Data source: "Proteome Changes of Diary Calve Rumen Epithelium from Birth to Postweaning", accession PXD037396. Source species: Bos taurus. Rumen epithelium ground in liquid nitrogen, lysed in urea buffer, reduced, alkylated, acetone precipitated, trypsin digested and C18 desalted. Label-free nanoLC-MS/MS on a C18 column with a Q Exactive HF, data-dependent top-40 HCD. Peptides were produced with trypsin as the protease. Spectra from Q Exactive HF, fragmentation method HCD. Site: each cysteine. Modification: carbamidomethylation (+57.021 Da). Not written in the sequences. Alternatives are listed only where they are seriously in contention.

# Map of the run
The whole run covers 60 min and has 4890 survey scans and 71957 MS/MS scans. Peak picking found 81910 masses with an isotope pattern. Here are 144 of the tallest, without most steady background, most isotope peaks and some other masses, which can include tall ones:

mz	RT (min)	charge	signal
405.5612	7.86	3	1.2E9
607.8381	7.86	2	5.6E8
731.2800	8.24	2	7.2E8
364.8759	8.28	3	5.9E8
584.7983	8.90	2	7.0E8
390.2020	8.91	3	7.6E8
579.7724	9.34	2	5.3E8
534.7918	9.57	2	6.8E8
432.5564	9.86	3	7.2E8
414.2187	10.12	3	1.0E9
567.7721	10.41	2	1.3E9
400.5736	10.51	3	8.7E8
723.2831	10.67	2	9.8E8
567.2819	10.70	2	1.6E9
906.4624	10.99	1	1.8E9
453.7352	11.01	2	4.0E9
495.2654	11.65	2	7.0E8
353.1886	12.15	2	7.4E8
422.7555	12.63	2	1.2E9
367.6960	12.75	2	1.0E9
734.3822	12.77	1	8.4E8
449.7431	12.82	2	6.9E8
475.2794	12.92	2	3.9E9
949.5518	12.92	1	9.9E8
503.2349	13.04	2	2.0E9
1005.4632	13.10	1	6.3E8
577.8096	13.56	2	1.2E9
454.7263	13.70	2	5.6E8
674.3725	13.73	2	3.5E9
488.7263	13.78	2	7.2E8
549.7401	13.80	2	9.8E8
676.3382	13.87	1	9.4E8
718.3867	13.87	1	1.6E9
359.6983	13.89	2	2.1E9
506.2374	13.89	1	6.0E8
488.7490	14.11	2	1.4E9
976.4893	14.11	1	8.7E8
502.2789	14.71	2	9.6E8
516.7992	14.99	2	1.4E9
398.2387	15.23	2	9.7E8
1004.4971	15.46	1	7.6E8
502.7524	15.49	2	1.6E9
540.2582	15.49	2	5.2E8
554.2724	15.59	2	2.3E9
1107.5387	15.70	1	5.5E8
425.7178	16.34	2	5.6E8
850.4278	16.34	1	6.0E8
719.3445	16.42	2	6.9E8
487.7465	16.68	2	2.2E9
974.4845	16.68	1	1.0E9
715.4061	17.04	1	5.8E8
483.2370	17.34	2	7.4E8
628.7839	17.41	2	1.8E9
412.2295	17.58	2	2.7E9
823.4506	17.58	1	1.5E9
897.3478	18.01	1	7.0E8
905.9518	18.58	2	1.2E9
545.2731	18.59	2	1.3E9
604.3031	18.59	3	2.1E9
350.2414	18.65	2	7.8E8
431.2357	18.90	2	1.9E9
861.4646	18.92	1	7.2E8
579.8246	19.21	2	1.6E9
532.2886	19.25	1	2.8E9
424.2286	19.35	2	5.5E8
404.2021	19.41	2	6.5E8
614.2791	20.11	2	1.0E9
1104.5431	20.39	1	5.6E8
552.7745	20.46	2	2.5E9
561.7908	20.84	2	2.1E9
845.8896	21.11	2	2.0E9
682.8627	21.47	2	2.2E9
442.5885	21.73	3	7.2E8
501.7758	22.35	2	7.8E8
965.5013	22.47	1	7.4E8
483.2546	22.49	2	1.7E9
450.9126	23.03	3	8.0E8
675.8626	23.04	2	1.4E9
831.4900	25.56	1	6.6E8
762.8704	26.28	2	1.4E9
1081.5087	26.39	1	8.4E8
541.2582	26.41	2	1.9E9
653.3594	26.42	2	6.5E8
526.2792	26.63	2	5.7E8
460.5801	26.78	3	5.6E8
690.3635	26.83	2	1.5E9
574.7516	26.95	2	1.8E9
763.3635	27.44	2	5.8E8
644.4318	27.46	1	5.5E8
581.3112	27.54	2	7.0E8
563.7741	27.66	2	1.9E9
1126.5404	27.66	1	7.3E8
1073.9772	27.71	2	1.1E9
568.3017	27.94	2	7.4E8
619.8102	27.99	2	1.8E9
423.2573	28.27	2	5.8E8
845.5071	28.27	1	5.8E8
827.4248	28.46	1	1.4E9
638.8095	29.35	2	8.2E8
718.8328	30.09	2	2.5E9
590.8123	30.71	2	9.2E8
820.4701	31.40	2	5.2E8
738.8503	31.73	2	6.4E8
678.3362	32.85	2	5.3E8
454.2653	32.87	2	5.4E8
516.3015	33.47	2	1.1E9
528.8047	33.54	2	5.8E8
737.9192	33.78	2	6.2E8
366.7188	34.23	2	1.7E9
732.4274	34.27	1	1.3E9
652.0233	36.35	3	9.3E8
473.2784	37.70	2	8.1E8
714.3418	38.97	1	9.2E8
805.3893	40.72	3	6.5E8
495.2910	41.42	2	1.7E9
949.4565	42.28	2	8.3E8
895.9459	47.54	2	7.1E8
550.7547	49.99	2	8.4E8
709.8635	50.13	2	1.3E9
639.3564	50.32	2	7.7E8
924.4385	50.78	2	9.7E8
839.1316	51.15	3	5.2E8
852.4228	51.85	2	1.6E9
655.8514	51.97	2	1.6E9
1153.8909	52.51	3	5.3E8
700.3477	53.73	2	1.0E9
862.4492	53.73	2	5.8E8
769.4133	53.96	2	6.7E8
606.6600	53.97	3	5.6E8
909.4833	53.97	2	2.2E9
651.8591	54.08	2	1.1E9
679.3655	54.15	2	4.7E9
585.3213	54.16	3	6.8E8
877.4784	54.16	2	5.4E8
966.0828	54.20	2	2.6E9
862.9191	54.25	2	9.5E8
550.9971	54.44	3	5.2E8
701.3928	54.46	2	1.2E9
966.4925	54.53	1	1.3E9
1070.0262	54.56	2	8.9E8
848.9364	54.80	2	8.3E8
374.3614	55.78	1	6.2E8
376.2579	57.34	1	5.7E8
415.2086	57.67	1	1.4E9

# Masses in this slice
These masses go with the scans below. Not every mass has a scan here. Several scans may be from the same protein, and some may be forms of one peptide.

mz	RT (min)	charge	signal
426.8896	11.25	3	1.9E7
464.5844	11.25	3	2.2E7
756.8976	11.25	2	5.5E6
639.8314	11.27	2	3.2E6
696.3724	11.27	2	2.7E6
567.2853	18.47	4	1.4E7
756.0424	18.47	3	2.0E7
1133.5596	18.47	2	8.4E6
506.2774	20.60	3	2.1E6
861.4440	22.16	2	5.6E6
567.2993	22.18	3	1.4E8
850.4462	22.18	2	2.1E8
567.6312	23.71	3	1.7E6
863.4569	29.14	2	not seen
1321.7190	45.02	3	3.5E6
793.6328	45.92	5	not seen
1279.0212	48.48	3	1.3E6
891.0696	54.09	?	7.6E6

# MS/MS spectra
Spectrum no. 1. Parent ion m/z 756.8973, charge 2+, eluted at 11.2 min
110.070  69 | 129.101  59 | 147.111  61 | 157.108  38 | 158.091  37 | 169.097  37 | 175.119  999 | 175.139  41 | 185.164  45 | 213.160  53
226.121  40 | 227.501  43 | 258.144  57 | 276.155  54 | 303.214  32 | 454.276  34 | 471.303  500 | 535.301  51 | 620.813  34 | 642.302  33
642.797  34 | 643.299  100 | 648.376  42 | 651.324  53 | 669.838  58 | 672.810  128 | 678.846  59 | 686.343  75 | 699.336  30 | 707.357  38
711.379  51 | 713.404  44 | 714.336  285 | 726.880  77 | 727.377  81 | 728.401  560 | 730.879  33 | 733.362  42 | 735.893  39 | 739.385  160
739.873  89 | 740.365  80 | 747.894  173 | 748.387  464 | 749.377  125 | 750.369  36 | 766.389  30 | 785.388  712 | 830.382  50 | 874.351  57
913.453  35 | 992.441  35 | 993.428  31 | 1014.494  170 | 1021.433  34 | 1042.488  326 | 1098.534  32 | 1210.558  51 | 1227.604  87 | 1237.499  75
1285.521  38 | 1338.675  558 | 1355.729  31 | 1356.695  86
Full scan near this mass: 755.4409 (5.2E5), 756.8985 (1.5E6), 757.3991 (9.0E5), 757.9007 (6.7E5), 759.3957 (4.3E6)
Top candidate: VLGQHLDQEPAKR plus a sodium ion in place of a proton (+21.982 Da), site not determined (fairly confident)
Source protein: IVL protein (IVL, A6QNU2)
Interpreted peaks: y1 = 175.12, y2 = 303.21, y4 = 471.30, y6 = 728.40, y12 2+ = 707.36, b2 = 213.16, b5 = 535.30, b6 = 648.38, b7 = 785.39, b8 = 913.45, b9 = 1042.49, b12 = 1338.68, b12 2+ = 669.84, y1-H2O = 157.11, y1-NH3 = 158.09, y4-NH3 = 454.28, y6-NH3 = 711.38, y9-NH3 = 1098.53, y11-NH3 2+ = 642.30, a2 = 185.16, a9 = 1014.49, prec-H2O 2+ = 747.89, prec-NH3 2+ = 748.39, internal PA = 169.10, H immonium = 110.07

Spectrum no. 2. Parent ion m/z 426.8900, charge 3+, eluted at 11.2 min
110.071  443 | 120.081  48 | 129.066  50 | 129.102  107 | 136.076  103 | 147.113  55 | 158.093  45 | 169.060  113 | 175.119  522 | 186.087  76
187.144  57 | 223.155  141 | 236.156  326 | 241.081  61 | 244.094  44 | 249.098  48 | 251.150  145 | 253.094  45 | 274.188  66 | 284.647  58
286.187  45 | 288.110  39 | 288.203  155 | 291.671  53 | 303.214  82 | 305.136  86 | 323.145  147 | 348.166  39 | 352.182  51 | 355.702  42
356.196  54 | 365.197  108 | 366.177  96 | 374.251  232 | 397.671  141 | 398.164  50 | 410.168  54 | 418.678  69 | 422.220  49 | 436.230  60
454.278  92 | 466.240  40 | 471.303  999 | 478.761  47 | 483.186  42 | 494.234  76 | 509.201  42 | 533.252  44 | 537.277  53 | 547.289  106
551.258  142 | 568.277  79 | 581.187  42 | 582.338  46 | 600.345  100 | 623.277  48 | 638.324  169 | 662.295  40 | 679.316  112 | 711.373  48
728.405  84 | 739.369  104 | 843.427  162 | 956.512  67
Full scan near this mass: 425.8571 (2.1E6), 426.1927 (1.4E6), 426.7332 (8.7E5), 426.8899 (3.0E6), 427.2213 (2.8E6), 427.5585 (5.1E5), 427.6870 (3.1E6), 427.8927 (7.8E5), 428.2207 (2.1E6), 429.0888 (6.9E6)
Relative to scan 1, this peptide measures about 234.13 Da lighter. The two peak together, so the shorter may have broken off the longer in the ion source. The peaks in common include scan 1's y1, y2, y4 and y6. Shifted by that mass: that scan's b7 to 551.26 (b5 here), b8 to 679.32 (b6 here).
Top candidate: GQHLDQEPAKR (confident)
Source protein: IVL protein (IVL, A6QNU2)
Interpreted peaks: y1 = 175.12, y2 = 303.21, y3 = 374.25, y4 = 471.30, y4 2+ = 236.16, y5 = 600.35, y6 = 728.41, y7 = 843.43, y7 2+ = 422.22, y8 = 956.51, y8 2+ = 478.76, y9 2+ = 547.29, y9 3+ = 365.20, b2 = 186.09, b3 = 323.15, b4 = 436.23, b5 = 551.26, b6 = 679.32, y2-NH3 = 286.19, y4-NH3 = 454.28, y5-H2O = 582.34, y5-H2O 2+ = 291.67, y6-NH3 = 711.37, y6-H2O 2+ = 355.70, y6-NH3 2+ = 356.20, b2-NH3 = 169.06, b3-H2O = 305.14, b5-H2O = 533.25, b6-NH3 = 662.30, a2 = 158.09, internal HL-CO = 223.16, internal DQ = 244.09, internal HL = 251.15, internal HLD = 366.18, internal QHLD = 494.23, H immonium = 110.07

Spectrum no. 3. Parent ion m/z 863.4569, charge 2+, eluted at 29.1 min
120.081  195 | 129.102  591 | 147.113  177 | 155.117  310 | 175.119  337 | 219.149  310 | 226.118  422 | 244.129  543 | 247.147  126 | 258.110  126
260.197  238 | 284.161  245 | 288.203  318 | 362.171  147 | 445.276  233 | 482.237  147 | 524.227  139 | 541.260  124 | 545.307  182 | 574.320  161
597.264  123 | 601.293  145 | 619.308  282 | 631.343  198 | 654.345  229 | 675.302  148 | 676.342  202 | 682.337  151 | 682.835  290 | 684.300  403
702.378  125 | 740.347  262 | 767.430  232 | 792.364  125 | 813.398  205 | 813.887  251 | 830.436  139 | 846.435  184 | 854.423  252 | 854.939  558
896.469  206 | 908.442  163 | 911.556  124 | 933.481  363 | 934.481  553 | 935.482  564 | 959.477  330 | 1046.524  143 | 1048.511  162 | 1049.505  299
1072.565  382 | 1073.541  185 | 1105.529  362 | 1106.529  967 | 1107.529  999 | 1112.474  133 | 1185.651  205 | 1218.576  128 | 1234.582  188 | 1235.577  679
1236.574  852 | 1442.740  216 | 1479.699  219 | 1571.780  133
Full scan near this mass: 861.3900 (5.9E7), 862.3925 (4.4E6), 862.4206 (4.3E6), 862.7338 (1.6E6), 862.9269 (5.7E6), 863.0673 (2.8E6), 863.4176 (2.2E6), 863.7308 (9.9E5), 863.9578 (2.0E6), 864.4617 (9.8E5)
Top candidate: [Delta:H(2)C(2)]-KEEQLLEQQEGQLK (leaning)
Source protein: IVL protein (IVL, A6QNU2), if the peptide is right
Interpreted peaks: y1 = 147.11, y2 = 260.20, y4 = 445.28, y5 = 574.32, y6 = 702.38, y7 = 830.44, y8 = 959.48, y9 = 1072.57, y10 = 1185.65, y12 = 1442.74, y13 = 1571.78, b1 = 155.12, b2 = 284.16, b4 = 541.26, b5 = 654.35, b6 = 767.43, b7 = 896.47, y1-H2O = 129.10, prec-NH3 2+ = 854.94

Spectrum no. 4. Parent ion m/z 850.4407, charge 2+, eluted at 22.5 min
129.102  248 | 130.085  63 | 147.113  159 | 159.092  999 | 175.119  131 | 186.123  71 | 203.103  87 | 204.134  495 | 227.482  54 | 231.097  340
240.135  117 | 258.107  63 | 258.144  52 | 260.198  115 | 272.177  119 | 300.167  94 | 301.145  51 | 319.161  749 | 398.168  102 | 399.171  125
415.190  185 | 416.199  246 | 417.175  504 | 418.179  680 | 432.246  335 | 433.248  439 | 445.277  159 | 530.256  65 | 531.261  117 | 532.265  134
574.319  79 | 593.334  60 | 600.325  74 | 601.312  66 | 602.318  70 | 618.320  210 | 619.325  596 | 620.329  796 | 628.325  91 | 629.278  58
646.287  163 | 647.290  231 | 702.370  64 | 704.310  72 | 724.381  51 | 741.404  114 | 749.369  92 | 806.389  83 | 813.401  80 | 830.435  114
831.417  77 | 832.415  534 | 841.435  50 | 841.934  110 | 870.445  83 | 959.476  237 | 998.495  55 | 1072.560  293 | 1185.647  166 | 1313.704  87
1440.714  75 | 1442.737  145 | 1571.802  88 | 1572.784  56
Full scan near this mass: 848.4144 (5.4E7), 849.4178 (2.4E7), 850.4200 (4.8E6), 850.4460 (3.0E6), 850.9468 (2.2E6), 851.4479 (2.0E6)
Top candidate: KEEQLLEQQEGQLK (confident)
Source protein: IVL protein (IVL, A6QNU2)
Interpreted peaks: y1 = 147.11, y2 = 260.20, y4 = 445.28, y5 = 574.32, y6 = 702.37, y7 = 830.44, y8 = 959.48, y9 = 1072.56, y10 = 1185.65, y10 2+ = 593.33, y11 = 1313.70, y12 = 1442.74, y13 = 1571.80, b2 = 258.14, b5 = 628.33, b6 = 741.40, b7 = 870.45, b12 = 1440.71, y1-H2O = 129.10, y1-NH3 = 130.09, y7-NH3 = 813.40, b2-H2O = 240.14, b6-NH3 = 724.38, prec-H2O 2+ = 841.44, prec-NH3 2+ = 841.93

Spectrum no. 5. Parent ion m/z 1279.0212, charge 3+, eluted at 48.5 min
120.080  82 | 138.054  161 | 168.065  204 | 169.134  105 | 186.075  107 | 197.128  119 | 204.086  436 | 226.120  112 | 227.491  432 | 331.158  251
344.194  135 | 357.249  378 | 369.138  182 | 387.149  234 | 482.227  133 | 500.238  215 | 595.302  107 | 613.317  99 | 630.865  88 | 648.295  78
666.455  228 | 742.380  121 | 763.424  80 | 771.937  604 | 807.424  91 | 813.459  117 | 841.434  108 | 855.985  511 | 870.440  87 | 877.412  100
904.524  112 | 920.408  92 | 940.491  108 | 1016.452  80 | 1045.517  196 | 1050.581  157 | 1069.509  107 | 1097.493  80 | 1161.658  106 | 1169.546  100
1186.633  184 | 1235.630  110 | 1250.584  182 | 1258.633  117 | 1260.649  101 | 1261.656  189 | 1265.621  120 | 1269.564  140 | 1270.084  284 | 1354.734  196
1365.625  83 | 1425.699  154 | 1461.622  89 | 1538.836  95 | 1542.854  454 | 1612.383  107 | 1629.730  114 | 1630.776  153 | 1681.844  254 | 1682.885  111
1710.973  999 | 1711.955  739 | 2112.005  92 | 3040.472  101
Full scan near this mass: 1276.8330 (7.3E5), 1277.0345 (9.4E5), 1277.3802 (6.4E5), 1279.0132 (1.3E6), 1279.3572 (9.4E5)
Top candidate: EEQLLEQQEGQLKQPVFVPAPGQVQETHPVLPLK selected as M+1 (fairly confident)
Source protein: IVL protein (IVL, A6QNU2)
Interpreted peaks: y3 = 357.25, y6 = 666.46, y10 = 1161.66, y11 2+ = 630.87, y14 = 1542.85, y14 2+ = 771.94, y16 = 1710.97, y16 2+ = 855.99, b3 = 387.15, b4 = 500.24, b5 = 613.32, b12 = 1425.70, b14 = 1681.84, b14 2+ = 841.43, b30 2+ = 1682.89, y14-NH3 2+ = 763.42, b3-H2O = 369.14, b4-H2O = 482.23, b5-H2O = 595.30, b21-NH3 2+ = 1186.63, internal PV-CO = 169.13, internal PV = 197.13, internal QP = 226.12, F immonium = 120.08

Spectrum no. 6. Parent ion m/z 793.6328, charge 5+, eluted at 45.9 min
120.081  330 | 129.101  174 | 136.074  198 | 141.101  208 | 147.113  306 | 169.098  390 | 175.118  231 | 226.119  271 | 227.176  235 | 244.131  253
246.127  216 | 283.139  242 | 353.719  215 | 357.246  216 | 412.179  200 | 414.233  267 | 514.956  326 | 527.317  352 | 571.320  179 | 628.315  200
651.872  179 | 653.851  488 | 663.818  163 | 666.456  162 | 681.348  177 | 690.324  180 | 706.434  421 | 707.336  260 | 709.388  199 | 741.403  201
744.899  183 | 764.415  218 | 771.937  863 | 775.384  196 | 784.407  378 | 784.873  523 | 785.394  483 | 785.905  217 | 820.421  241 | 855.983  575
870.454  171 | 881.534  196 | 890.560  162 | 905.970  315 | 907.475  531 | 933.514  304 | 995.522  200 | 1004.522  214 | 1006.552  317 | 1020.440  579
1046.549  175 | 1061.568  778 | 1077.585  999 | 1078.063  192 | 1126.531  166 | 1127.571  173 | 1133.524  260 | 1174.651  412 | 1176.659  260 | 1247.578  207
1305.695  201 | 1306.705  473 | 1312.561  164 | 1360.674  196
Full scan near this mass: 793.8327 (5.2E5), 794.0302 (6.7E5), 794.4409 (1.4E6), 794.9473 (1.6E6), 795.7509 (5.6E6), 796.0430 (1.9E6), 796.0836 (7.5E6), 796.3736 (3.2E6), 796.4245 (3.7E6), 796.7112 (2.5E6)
Top candidate: KEEQLLEQQEGQLKQPVFVPAPGQVQETHPVLPLK selected as M+2 (doubtful); KEEQLLEQQ[Deamidated]EGQLKQPVFVPAPGQVQETHPVLPLK selected as M+1 (doubtful); KEEQLLEQ[Deamidated]QEGQLKQPVFVPAPGQVQETHPVLPLK selected as M+1 (doubtful); KEEQLLEQQEGQLKQ[Deamidated]PVFVPAPGQVQETHPVLPLK selected as M+1 (doubtful)
Source protein: IVL protein (IVL, A6QNU2), if the peptide is right
Interpreted peaks under the best match: y1 = 147.11, y3 = 357.25, y6 = 666.46, y14 2+ = 771.94, y14 3+ = 514.96, y16 2+ = 855.98, b6 = 741.40, b7 = 870.45, b10 2+ = 628.32, y1-H2O = 129.10, F immonium = 120.08

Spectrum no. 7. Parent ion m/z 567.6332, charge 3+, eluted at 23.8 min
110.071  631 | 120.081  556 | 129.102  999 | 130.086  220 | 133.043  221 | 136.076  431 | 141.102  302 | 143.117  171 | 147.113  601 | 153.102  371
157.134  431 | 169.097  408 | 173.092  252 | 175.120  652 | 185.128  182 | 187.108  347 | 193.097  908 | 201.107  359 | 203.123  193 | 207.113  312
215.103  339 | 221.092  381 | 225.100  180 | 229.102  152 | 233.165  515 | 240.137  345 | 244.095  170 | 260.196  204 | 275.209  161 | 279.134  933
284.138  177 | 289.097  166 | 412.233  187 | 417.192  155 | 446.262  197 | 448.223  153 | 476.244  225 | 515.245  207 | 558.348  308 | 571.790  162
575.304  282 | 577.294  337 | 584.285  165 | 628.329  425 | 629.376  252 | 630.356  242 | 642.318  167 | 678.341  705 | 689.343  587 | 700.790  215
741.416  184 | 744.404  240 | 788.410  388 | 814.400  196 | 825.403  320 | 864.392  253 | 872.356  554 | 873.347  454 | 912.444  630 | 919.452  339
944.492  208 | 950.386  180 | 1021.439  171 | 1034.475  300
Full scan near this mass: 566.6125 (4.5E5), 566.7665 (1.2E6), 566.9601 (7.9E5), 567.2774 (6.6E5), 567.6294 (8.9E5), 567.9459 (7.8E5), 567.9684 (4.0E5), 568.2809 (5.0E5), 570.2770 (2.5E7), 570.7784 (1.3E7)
Against scan 4, the neutral mass is about 1.01 Da heavier. Recurring here: that scan's b5, b6, y1 and y2.
Top candidate: KEEQLLEQQEGQ[Deamidated]LK (fairly confident)
Source protein: IVL protein (IVL, A6QNU2)
Interpreted peaks: y1 = 147.11, y2 = 260.20, y4 = 446.26, y5 = 575.30, b4 = 515.25, b5 = 628.33, b6 = 741.42, y1-H2O = 129.10, y1-NH3 = 130.09, y7-NH3 = 814.40, b2-H2O = 240.14

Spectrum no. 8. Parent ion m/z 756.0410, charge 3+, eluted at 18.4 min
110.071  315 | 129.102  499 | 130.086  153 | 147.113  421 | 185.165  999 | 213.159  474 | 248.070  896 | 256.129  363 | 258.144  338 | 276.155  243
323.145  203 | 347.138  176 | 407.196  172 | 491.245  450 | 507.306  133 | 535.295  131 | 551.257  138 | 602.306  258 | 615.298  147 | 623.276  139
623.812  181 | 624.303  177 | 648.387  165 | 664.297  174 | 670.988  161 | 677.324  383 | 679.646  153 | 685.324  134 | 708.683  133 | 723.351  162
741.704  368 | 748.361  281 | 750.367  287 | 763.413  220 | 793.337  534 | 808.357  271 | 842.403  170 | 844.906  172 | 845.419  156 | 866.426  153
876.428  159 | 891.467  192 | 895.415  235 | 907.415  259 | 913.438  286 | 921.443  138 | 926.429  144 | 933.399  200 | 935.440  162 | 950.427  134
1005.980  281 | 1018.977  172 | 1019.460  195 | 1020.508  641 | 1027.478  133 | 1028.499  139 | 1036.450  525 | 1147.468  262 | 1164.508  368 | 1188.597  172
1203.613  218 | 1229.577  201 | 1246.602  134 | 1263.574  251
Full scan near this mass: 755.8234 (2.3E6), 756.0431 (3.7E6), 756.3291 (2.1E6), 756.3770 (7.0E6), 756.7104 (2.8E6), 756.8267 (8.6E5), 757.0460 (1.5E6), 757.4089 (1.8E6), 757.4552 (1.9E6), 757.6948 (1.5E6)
Relative to scan 1, the neutral mass is about 753.32 Da heavier. Shared peaks include scan 1's b2, b5 and b6.
Top candidate: VLGQHLDQEPAKR[Deamidated]EEQMEK (fairly confident)
Source protein: IVL protein (IVL, A6QNU2)
Interpreted peaks: y1 = 147.11, y2 = 276.16, y3 = 407.20, y5 = 664.30, y6 = 793.34, y7 = 950.43, y10 = 1246.60, y10 2+ = 623.81, y17 2+ = 1027.48, y17 3+ = 685.32, b2 = 213.16, b5 = 535.30, b6 = 648.39, b7 = 763.41, b8 = 891.47, b9 = 1020.51, b11 = 1188.60, b15 2+ = 866.43, y1-H2O = 129.10, y1-NH3 = 130.09, y2-H2O = 258.14, y7-NH3 = 933.40, y10-NH3 = 1229.58, y10-NH3 2+ = 615.30, y15-NH3 2+ = 926.43, y17-NH3 2+ = 1018.98, a2 = 185.17, a5 = 507.31, prec-NH3 3+ = 750.37, internal GQH = 323.15, H immonium = 110.07

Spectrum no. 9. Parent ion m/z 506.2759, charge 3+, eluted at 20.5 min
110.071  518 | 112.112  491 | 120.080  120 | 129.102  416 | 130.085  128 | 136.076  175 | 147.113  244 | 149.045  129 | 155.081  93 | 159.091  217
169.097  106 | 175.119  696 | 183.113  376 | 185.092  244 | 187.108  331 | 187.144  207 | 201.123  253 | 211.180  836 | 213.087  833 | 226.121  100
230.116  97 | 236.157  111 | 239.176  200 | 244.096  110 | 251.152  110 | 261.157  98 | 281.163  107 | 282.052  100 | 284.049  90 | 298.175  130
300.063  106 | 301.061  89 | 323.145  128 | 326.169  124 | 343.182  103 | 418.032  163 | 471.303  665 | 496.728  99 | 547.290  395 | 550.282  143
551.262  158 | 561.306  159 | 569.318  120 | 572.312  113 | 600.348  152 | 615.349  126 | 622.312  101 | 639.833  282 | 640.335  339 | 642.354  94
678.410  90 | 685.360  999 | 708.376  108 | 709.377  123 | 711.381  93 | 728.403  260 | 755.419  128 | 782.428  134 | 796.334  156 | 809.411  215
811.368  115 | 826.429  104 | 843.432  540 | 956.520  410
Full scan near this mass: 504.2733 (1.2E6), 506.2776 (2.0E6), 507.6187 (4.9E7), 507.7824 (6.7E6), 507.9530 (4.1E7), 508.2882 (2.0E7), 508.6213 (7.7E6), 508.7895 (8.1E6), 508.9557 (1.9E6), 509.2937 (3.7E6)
Against scan 1, this peptide measures about 4.03 Da heavier. The peaks in common include scan 1's y1, y4 and y6.
Top candidate: [Delta:H(2)C(2)]-VLGQHLDQEPAKR (tentative)
Source protein: IVL protein (IVL, A6QNU2), if the peptide is right
Interpreted peaks: y1 = 175.12, y4 = 471.30, y4 2+ = 236.16, y5 = 600.35, y6 = 728.40, y7 = 843.43, y8 = 956.52, y9 2+ = 547.29, y11 2+ = 639.83, b2 = 239.18, b5 = 561.31, b5 2+ = 281.16, y6-NH3 = 711.38, a2 = 211.18, internal GQH = 323.15, H immonium = 110.07, y11 2+ iso1 = 640.34

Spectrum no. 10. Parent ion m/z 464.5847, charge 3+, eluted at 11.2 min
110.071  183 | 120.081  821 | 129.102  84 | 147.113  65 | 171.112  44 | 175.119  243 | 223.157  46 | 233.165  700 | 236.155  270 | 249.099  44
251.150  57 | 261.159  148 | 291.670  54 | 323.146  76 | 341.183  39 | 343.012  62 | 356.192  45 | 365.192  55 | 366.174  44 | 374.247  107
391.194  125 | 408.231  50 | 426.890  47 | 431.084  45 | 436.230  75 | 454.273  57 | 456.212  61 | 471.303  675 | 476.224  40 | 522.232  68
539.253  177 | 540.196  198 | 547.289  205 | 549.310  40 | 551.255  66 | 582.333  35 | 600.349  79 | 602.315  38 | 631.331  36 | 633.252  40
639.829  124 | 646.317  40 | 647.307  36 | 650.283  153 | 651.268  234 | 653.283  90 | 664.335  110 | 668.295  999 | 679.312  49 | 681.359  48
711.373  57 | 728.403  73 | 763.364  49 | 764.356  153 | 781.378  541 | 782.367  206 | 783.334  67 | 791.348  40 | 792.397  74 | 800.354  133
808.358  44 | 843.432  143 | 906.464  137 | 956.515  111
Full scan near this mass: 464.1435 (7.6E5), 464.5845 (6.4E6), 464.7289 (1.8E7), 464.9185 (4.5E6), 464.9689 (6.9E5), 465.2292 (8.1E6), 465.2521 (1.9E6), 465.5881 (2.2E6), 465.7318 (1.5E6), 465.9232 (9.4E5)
Compared with scan 2, the neutral mass is about 113.08 Da heavier. The two peak together, so the shorter may have broken off the longer in the ion source. Recurring here: that scan's y4, y4 2+, y5, y6, y7, y8, y9 2+ and y9 3+. Moved by the same mass: scan 2's b3 to 436.23 (b4 here), b4 to 549.31 (b5 here), b5 to 664.34 (b6 here), b6 to 792.40 (b7 here).
Top candidate: LGQHLDQEPAKR (confident)
Source protein: IVL protein (IVL, A6QNU2)
Interpreted peaks: y1 = 175.12, y3 = 374.25, y4 = 471.30, y4 2+ = 236.16, y5 = 600.35, y6 = 728.40, y7 = 843.43, y8 = 956.52, y9 2+ = 547.29, y9 3+ = 365.19, y11 2+ = 639.83, y11 3+ = 426.89, b2 = 171.11, b4 = 436.23, b5 = 549.31, b6 = 664.34, b7 = 792.40, y4-NH3 = 454.27, y5-H2O = 582.33, y5-H2O 2+ = 291.67, y6-NH3 = 711.37, y6-NH3 2+ = 356.19, y10-H2O 2+ = 602.32, b6-NH3 = 647.31, a4 = 408.23, internal GQH = 323.15, internal HLD = 366.17, H immonium = 110.07

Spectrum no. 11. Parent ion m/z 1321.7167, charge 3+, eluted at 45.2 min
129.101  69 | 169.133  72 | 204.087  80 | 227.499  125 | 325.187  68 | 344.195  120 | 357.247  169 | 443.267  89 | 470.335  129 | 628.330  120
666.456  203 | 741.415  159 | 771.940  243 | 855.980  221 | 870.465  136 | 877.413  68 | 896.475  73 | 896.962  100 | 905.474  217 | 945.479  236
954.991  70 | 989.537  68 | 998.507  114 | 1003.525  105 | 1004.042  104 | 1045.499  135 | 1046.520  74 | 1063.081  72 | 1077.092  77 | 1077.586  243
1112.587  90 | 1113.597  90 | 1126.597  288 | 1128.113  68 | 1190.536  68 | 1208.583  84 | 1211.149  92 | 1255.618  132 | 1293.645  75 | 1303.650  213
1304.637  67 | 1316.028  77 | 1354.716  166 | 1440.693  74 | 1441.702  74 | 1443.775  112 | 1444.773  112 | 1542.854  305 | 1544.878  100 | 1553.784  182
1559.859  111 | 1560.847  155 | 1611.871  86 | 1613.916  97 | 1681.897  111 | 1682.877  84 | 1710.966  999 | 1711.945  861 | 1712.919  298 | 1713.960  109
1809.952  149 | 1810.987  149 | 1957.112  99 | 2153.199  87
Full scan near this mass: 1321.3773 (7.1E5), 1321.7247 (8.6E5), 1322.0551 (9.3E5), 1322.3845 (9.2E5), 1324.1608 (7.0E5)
Top candidate: KEEQLLEQQEGQLKQPVFVPAPGQVQETHPVLPLK selected as M+1 (fairly confident)
Source protein: IVL protein (IVL, A6QNU2)
Interpreted peaks: y3 = 357.25, y4 = 470.34, y6 = 666.46, y14 = 1542.85, y14 2+ = 771.94, y15 = 1613.92, y16 = 1710.97, y16 2+ = 855.98, y18 = 1957.11, y20 = 2153.20, y20 2+ = 1077.09, b5 = 628.33, b6 = 741.42, b7 = 870.47, b8 = 998.51, b10 = 1255.62, b12 = 1440.69, b13 = 1553.78, b14 = 1681.90, b15 = 1809.95, b15 2+ = 905.47, b17 2+ = 1003.53, b19 2+ = 1126.60, y1-H2O = 129.10, b15-H2O 2+ = 896.48, b15-NH3 2+ = 896.96, b16-NH3 2+ = 945.48, internal QPV = 325.19, internal PVF = 344.20, internal PVFV = 443.27, y20 2+ iso1 = 1077.59, b12 iso1 = 1441.70

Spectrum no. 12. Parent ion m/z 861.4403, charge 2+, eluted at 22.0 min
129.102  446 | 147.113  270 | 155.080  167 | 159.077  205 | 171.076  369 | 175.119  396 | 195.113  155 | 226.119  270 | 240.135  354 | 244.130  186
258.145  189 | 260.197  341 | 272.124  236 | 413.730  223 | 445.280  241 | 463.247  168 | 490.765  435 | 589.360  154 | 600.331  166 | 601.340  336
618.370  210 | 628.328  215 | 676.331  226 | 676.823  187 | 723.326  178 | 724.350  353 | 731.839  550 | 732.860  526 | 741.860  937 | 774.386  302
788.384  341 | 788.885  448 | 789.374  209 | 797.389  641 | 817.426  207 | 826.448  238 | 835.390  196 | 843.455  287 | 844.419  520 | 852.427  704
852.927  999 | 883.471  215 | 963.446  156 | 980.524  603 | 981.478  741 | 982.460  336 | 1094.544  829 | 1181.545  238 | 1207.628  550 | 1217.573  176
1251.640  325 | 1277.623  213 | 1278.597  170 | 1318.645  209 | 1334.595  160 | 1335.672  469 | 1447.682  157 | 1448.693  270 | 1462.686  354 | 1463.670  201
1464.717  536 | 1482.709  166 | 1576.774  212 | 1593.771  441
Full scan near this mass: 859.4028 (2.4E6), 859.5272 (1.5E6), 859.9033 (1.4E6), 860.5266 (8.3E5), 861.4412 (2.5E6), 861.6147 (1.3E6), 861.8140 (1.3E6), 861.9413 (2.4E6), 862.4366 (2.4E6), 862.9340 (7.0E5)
Against scan 4, the neutral mass is about 22.00 Da heavier. Recurring here: scan 4's b2, b5, y1, y2 and y4. Moved by the same mass: that scan's b12 to 1462.69, y7 to 852.43, y8 to 981.48, y9 to 1094.54, y10 to 1207.63.
Top candidate: KEEQLLEQQEGQLK plus a sodium ion in place of a proton (+21.982 Da), site not determined (fairly confident)
Source protein: IVL protein (IVL, A6QNU2)
Interpreted peaks: y1 = 147.11, y2 = 260.20, y4 = 445.28, y6 = 724.35, y7 = 852.43, y8 = 981.48, y9 = 1094.54, y10 = 1207.63, y11 = 1335.67, y12 = 1464.72, y12 2+ = 732.86, y13 = 1593.77, y13 2+ = 797.39, b2 = 258.15, b5 = 628.33, b10 = 1277.62, b11 = 1334.60, b12 = 1462.69, b12 2+ = 731.84, b13 2+ = 788.38, y1-H2O = 129.10, y7-NH3 = 835.39, y8-H2O = 963.45, y11-NH3 = 1318.65, y12-NH3 = 1447.68, y13-NH3 = 1576.77, y13-NH3 2+ = 788.89, b2-H2O = 240.14, b8-H2O = 980.52, b8-H2O 2+ = 490.77, b12-NH3 2+ = 723.33, a5 = 600.33, prec-NH3 2+ = 852.93, y12-NH3 iso1 = 1448.69

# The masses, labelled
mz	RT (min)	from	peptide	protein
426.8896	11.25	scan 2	GQHLDQEPAKR	IVL
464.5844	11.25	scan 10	LGQHLDQEPAKR	IVL
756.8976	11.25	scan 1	VLGQHLDQEPAKR plus a sodium ion in place of a proton (+21.982 Da), site not determined	IVL
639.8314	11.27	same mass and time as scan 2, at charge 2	GQHLDQEPAKR	IVL
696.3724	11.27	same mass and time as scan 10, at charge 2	LGQHLDQEPAKR	IVL
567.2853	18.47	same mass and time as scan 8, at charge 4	VLGQHLDQEPAKR[Deamidated]EEQMEK	IVL
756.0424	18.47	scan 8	VLGQHLDQEPAKR[Deamidated]EEQMEK	IVL
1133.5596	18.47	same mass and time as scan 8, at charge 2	VLGQHLDQEPAKR[Deamidated]EEQMEK	IVL
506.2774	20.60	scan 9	[Delta:H(2)C(2)]-VLGQHLDQEPAKR (uncertain)	IVL, if the peptide is right
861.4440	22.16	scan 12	KEEQLLEQQEGQLK with a sodium ion in place of a proton (+21.982 Da); the site is not settled	IVL
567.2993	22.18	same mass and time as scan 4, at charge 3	KEEQLLEQQEGQLK	IVL
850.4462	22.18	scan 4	KEEQLLEQQEGQLK	IVL
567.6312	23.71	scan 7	KEEQLLEQQEGQ[Deamidated]LK	IVL
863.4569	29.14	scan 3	[Delta:H(2)C(2)]-KEEQLLEQQEGQLK (uncertain)	IVL, if the peptide is right
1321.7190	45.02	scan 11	KEEQLLEQQEGQLKQPVFVPAPGQVQETHPVLPLK selected as M+1	IVL
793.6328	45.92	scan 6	KEEQLLEQQEGQLKQPVFVPAPGQVQETHPVLPLK selected as M+2 (only a guess)	IVL, if the peptide is right
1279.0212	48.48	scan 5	EEQLLEQQEGQLKQPVFVPAPGQVQETHPVLPLK selected as M+1	IVL
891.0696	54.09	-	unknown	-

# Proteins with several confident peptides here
- Scans 1, 2, 4, 5, 7, 8, 10, 11 and 12: 7 peptides of IVL protein (IVL, A6QNU2). These scans cover residues 351-404 of its 422 residues. Scans 3, 6 and 9 may belong here too.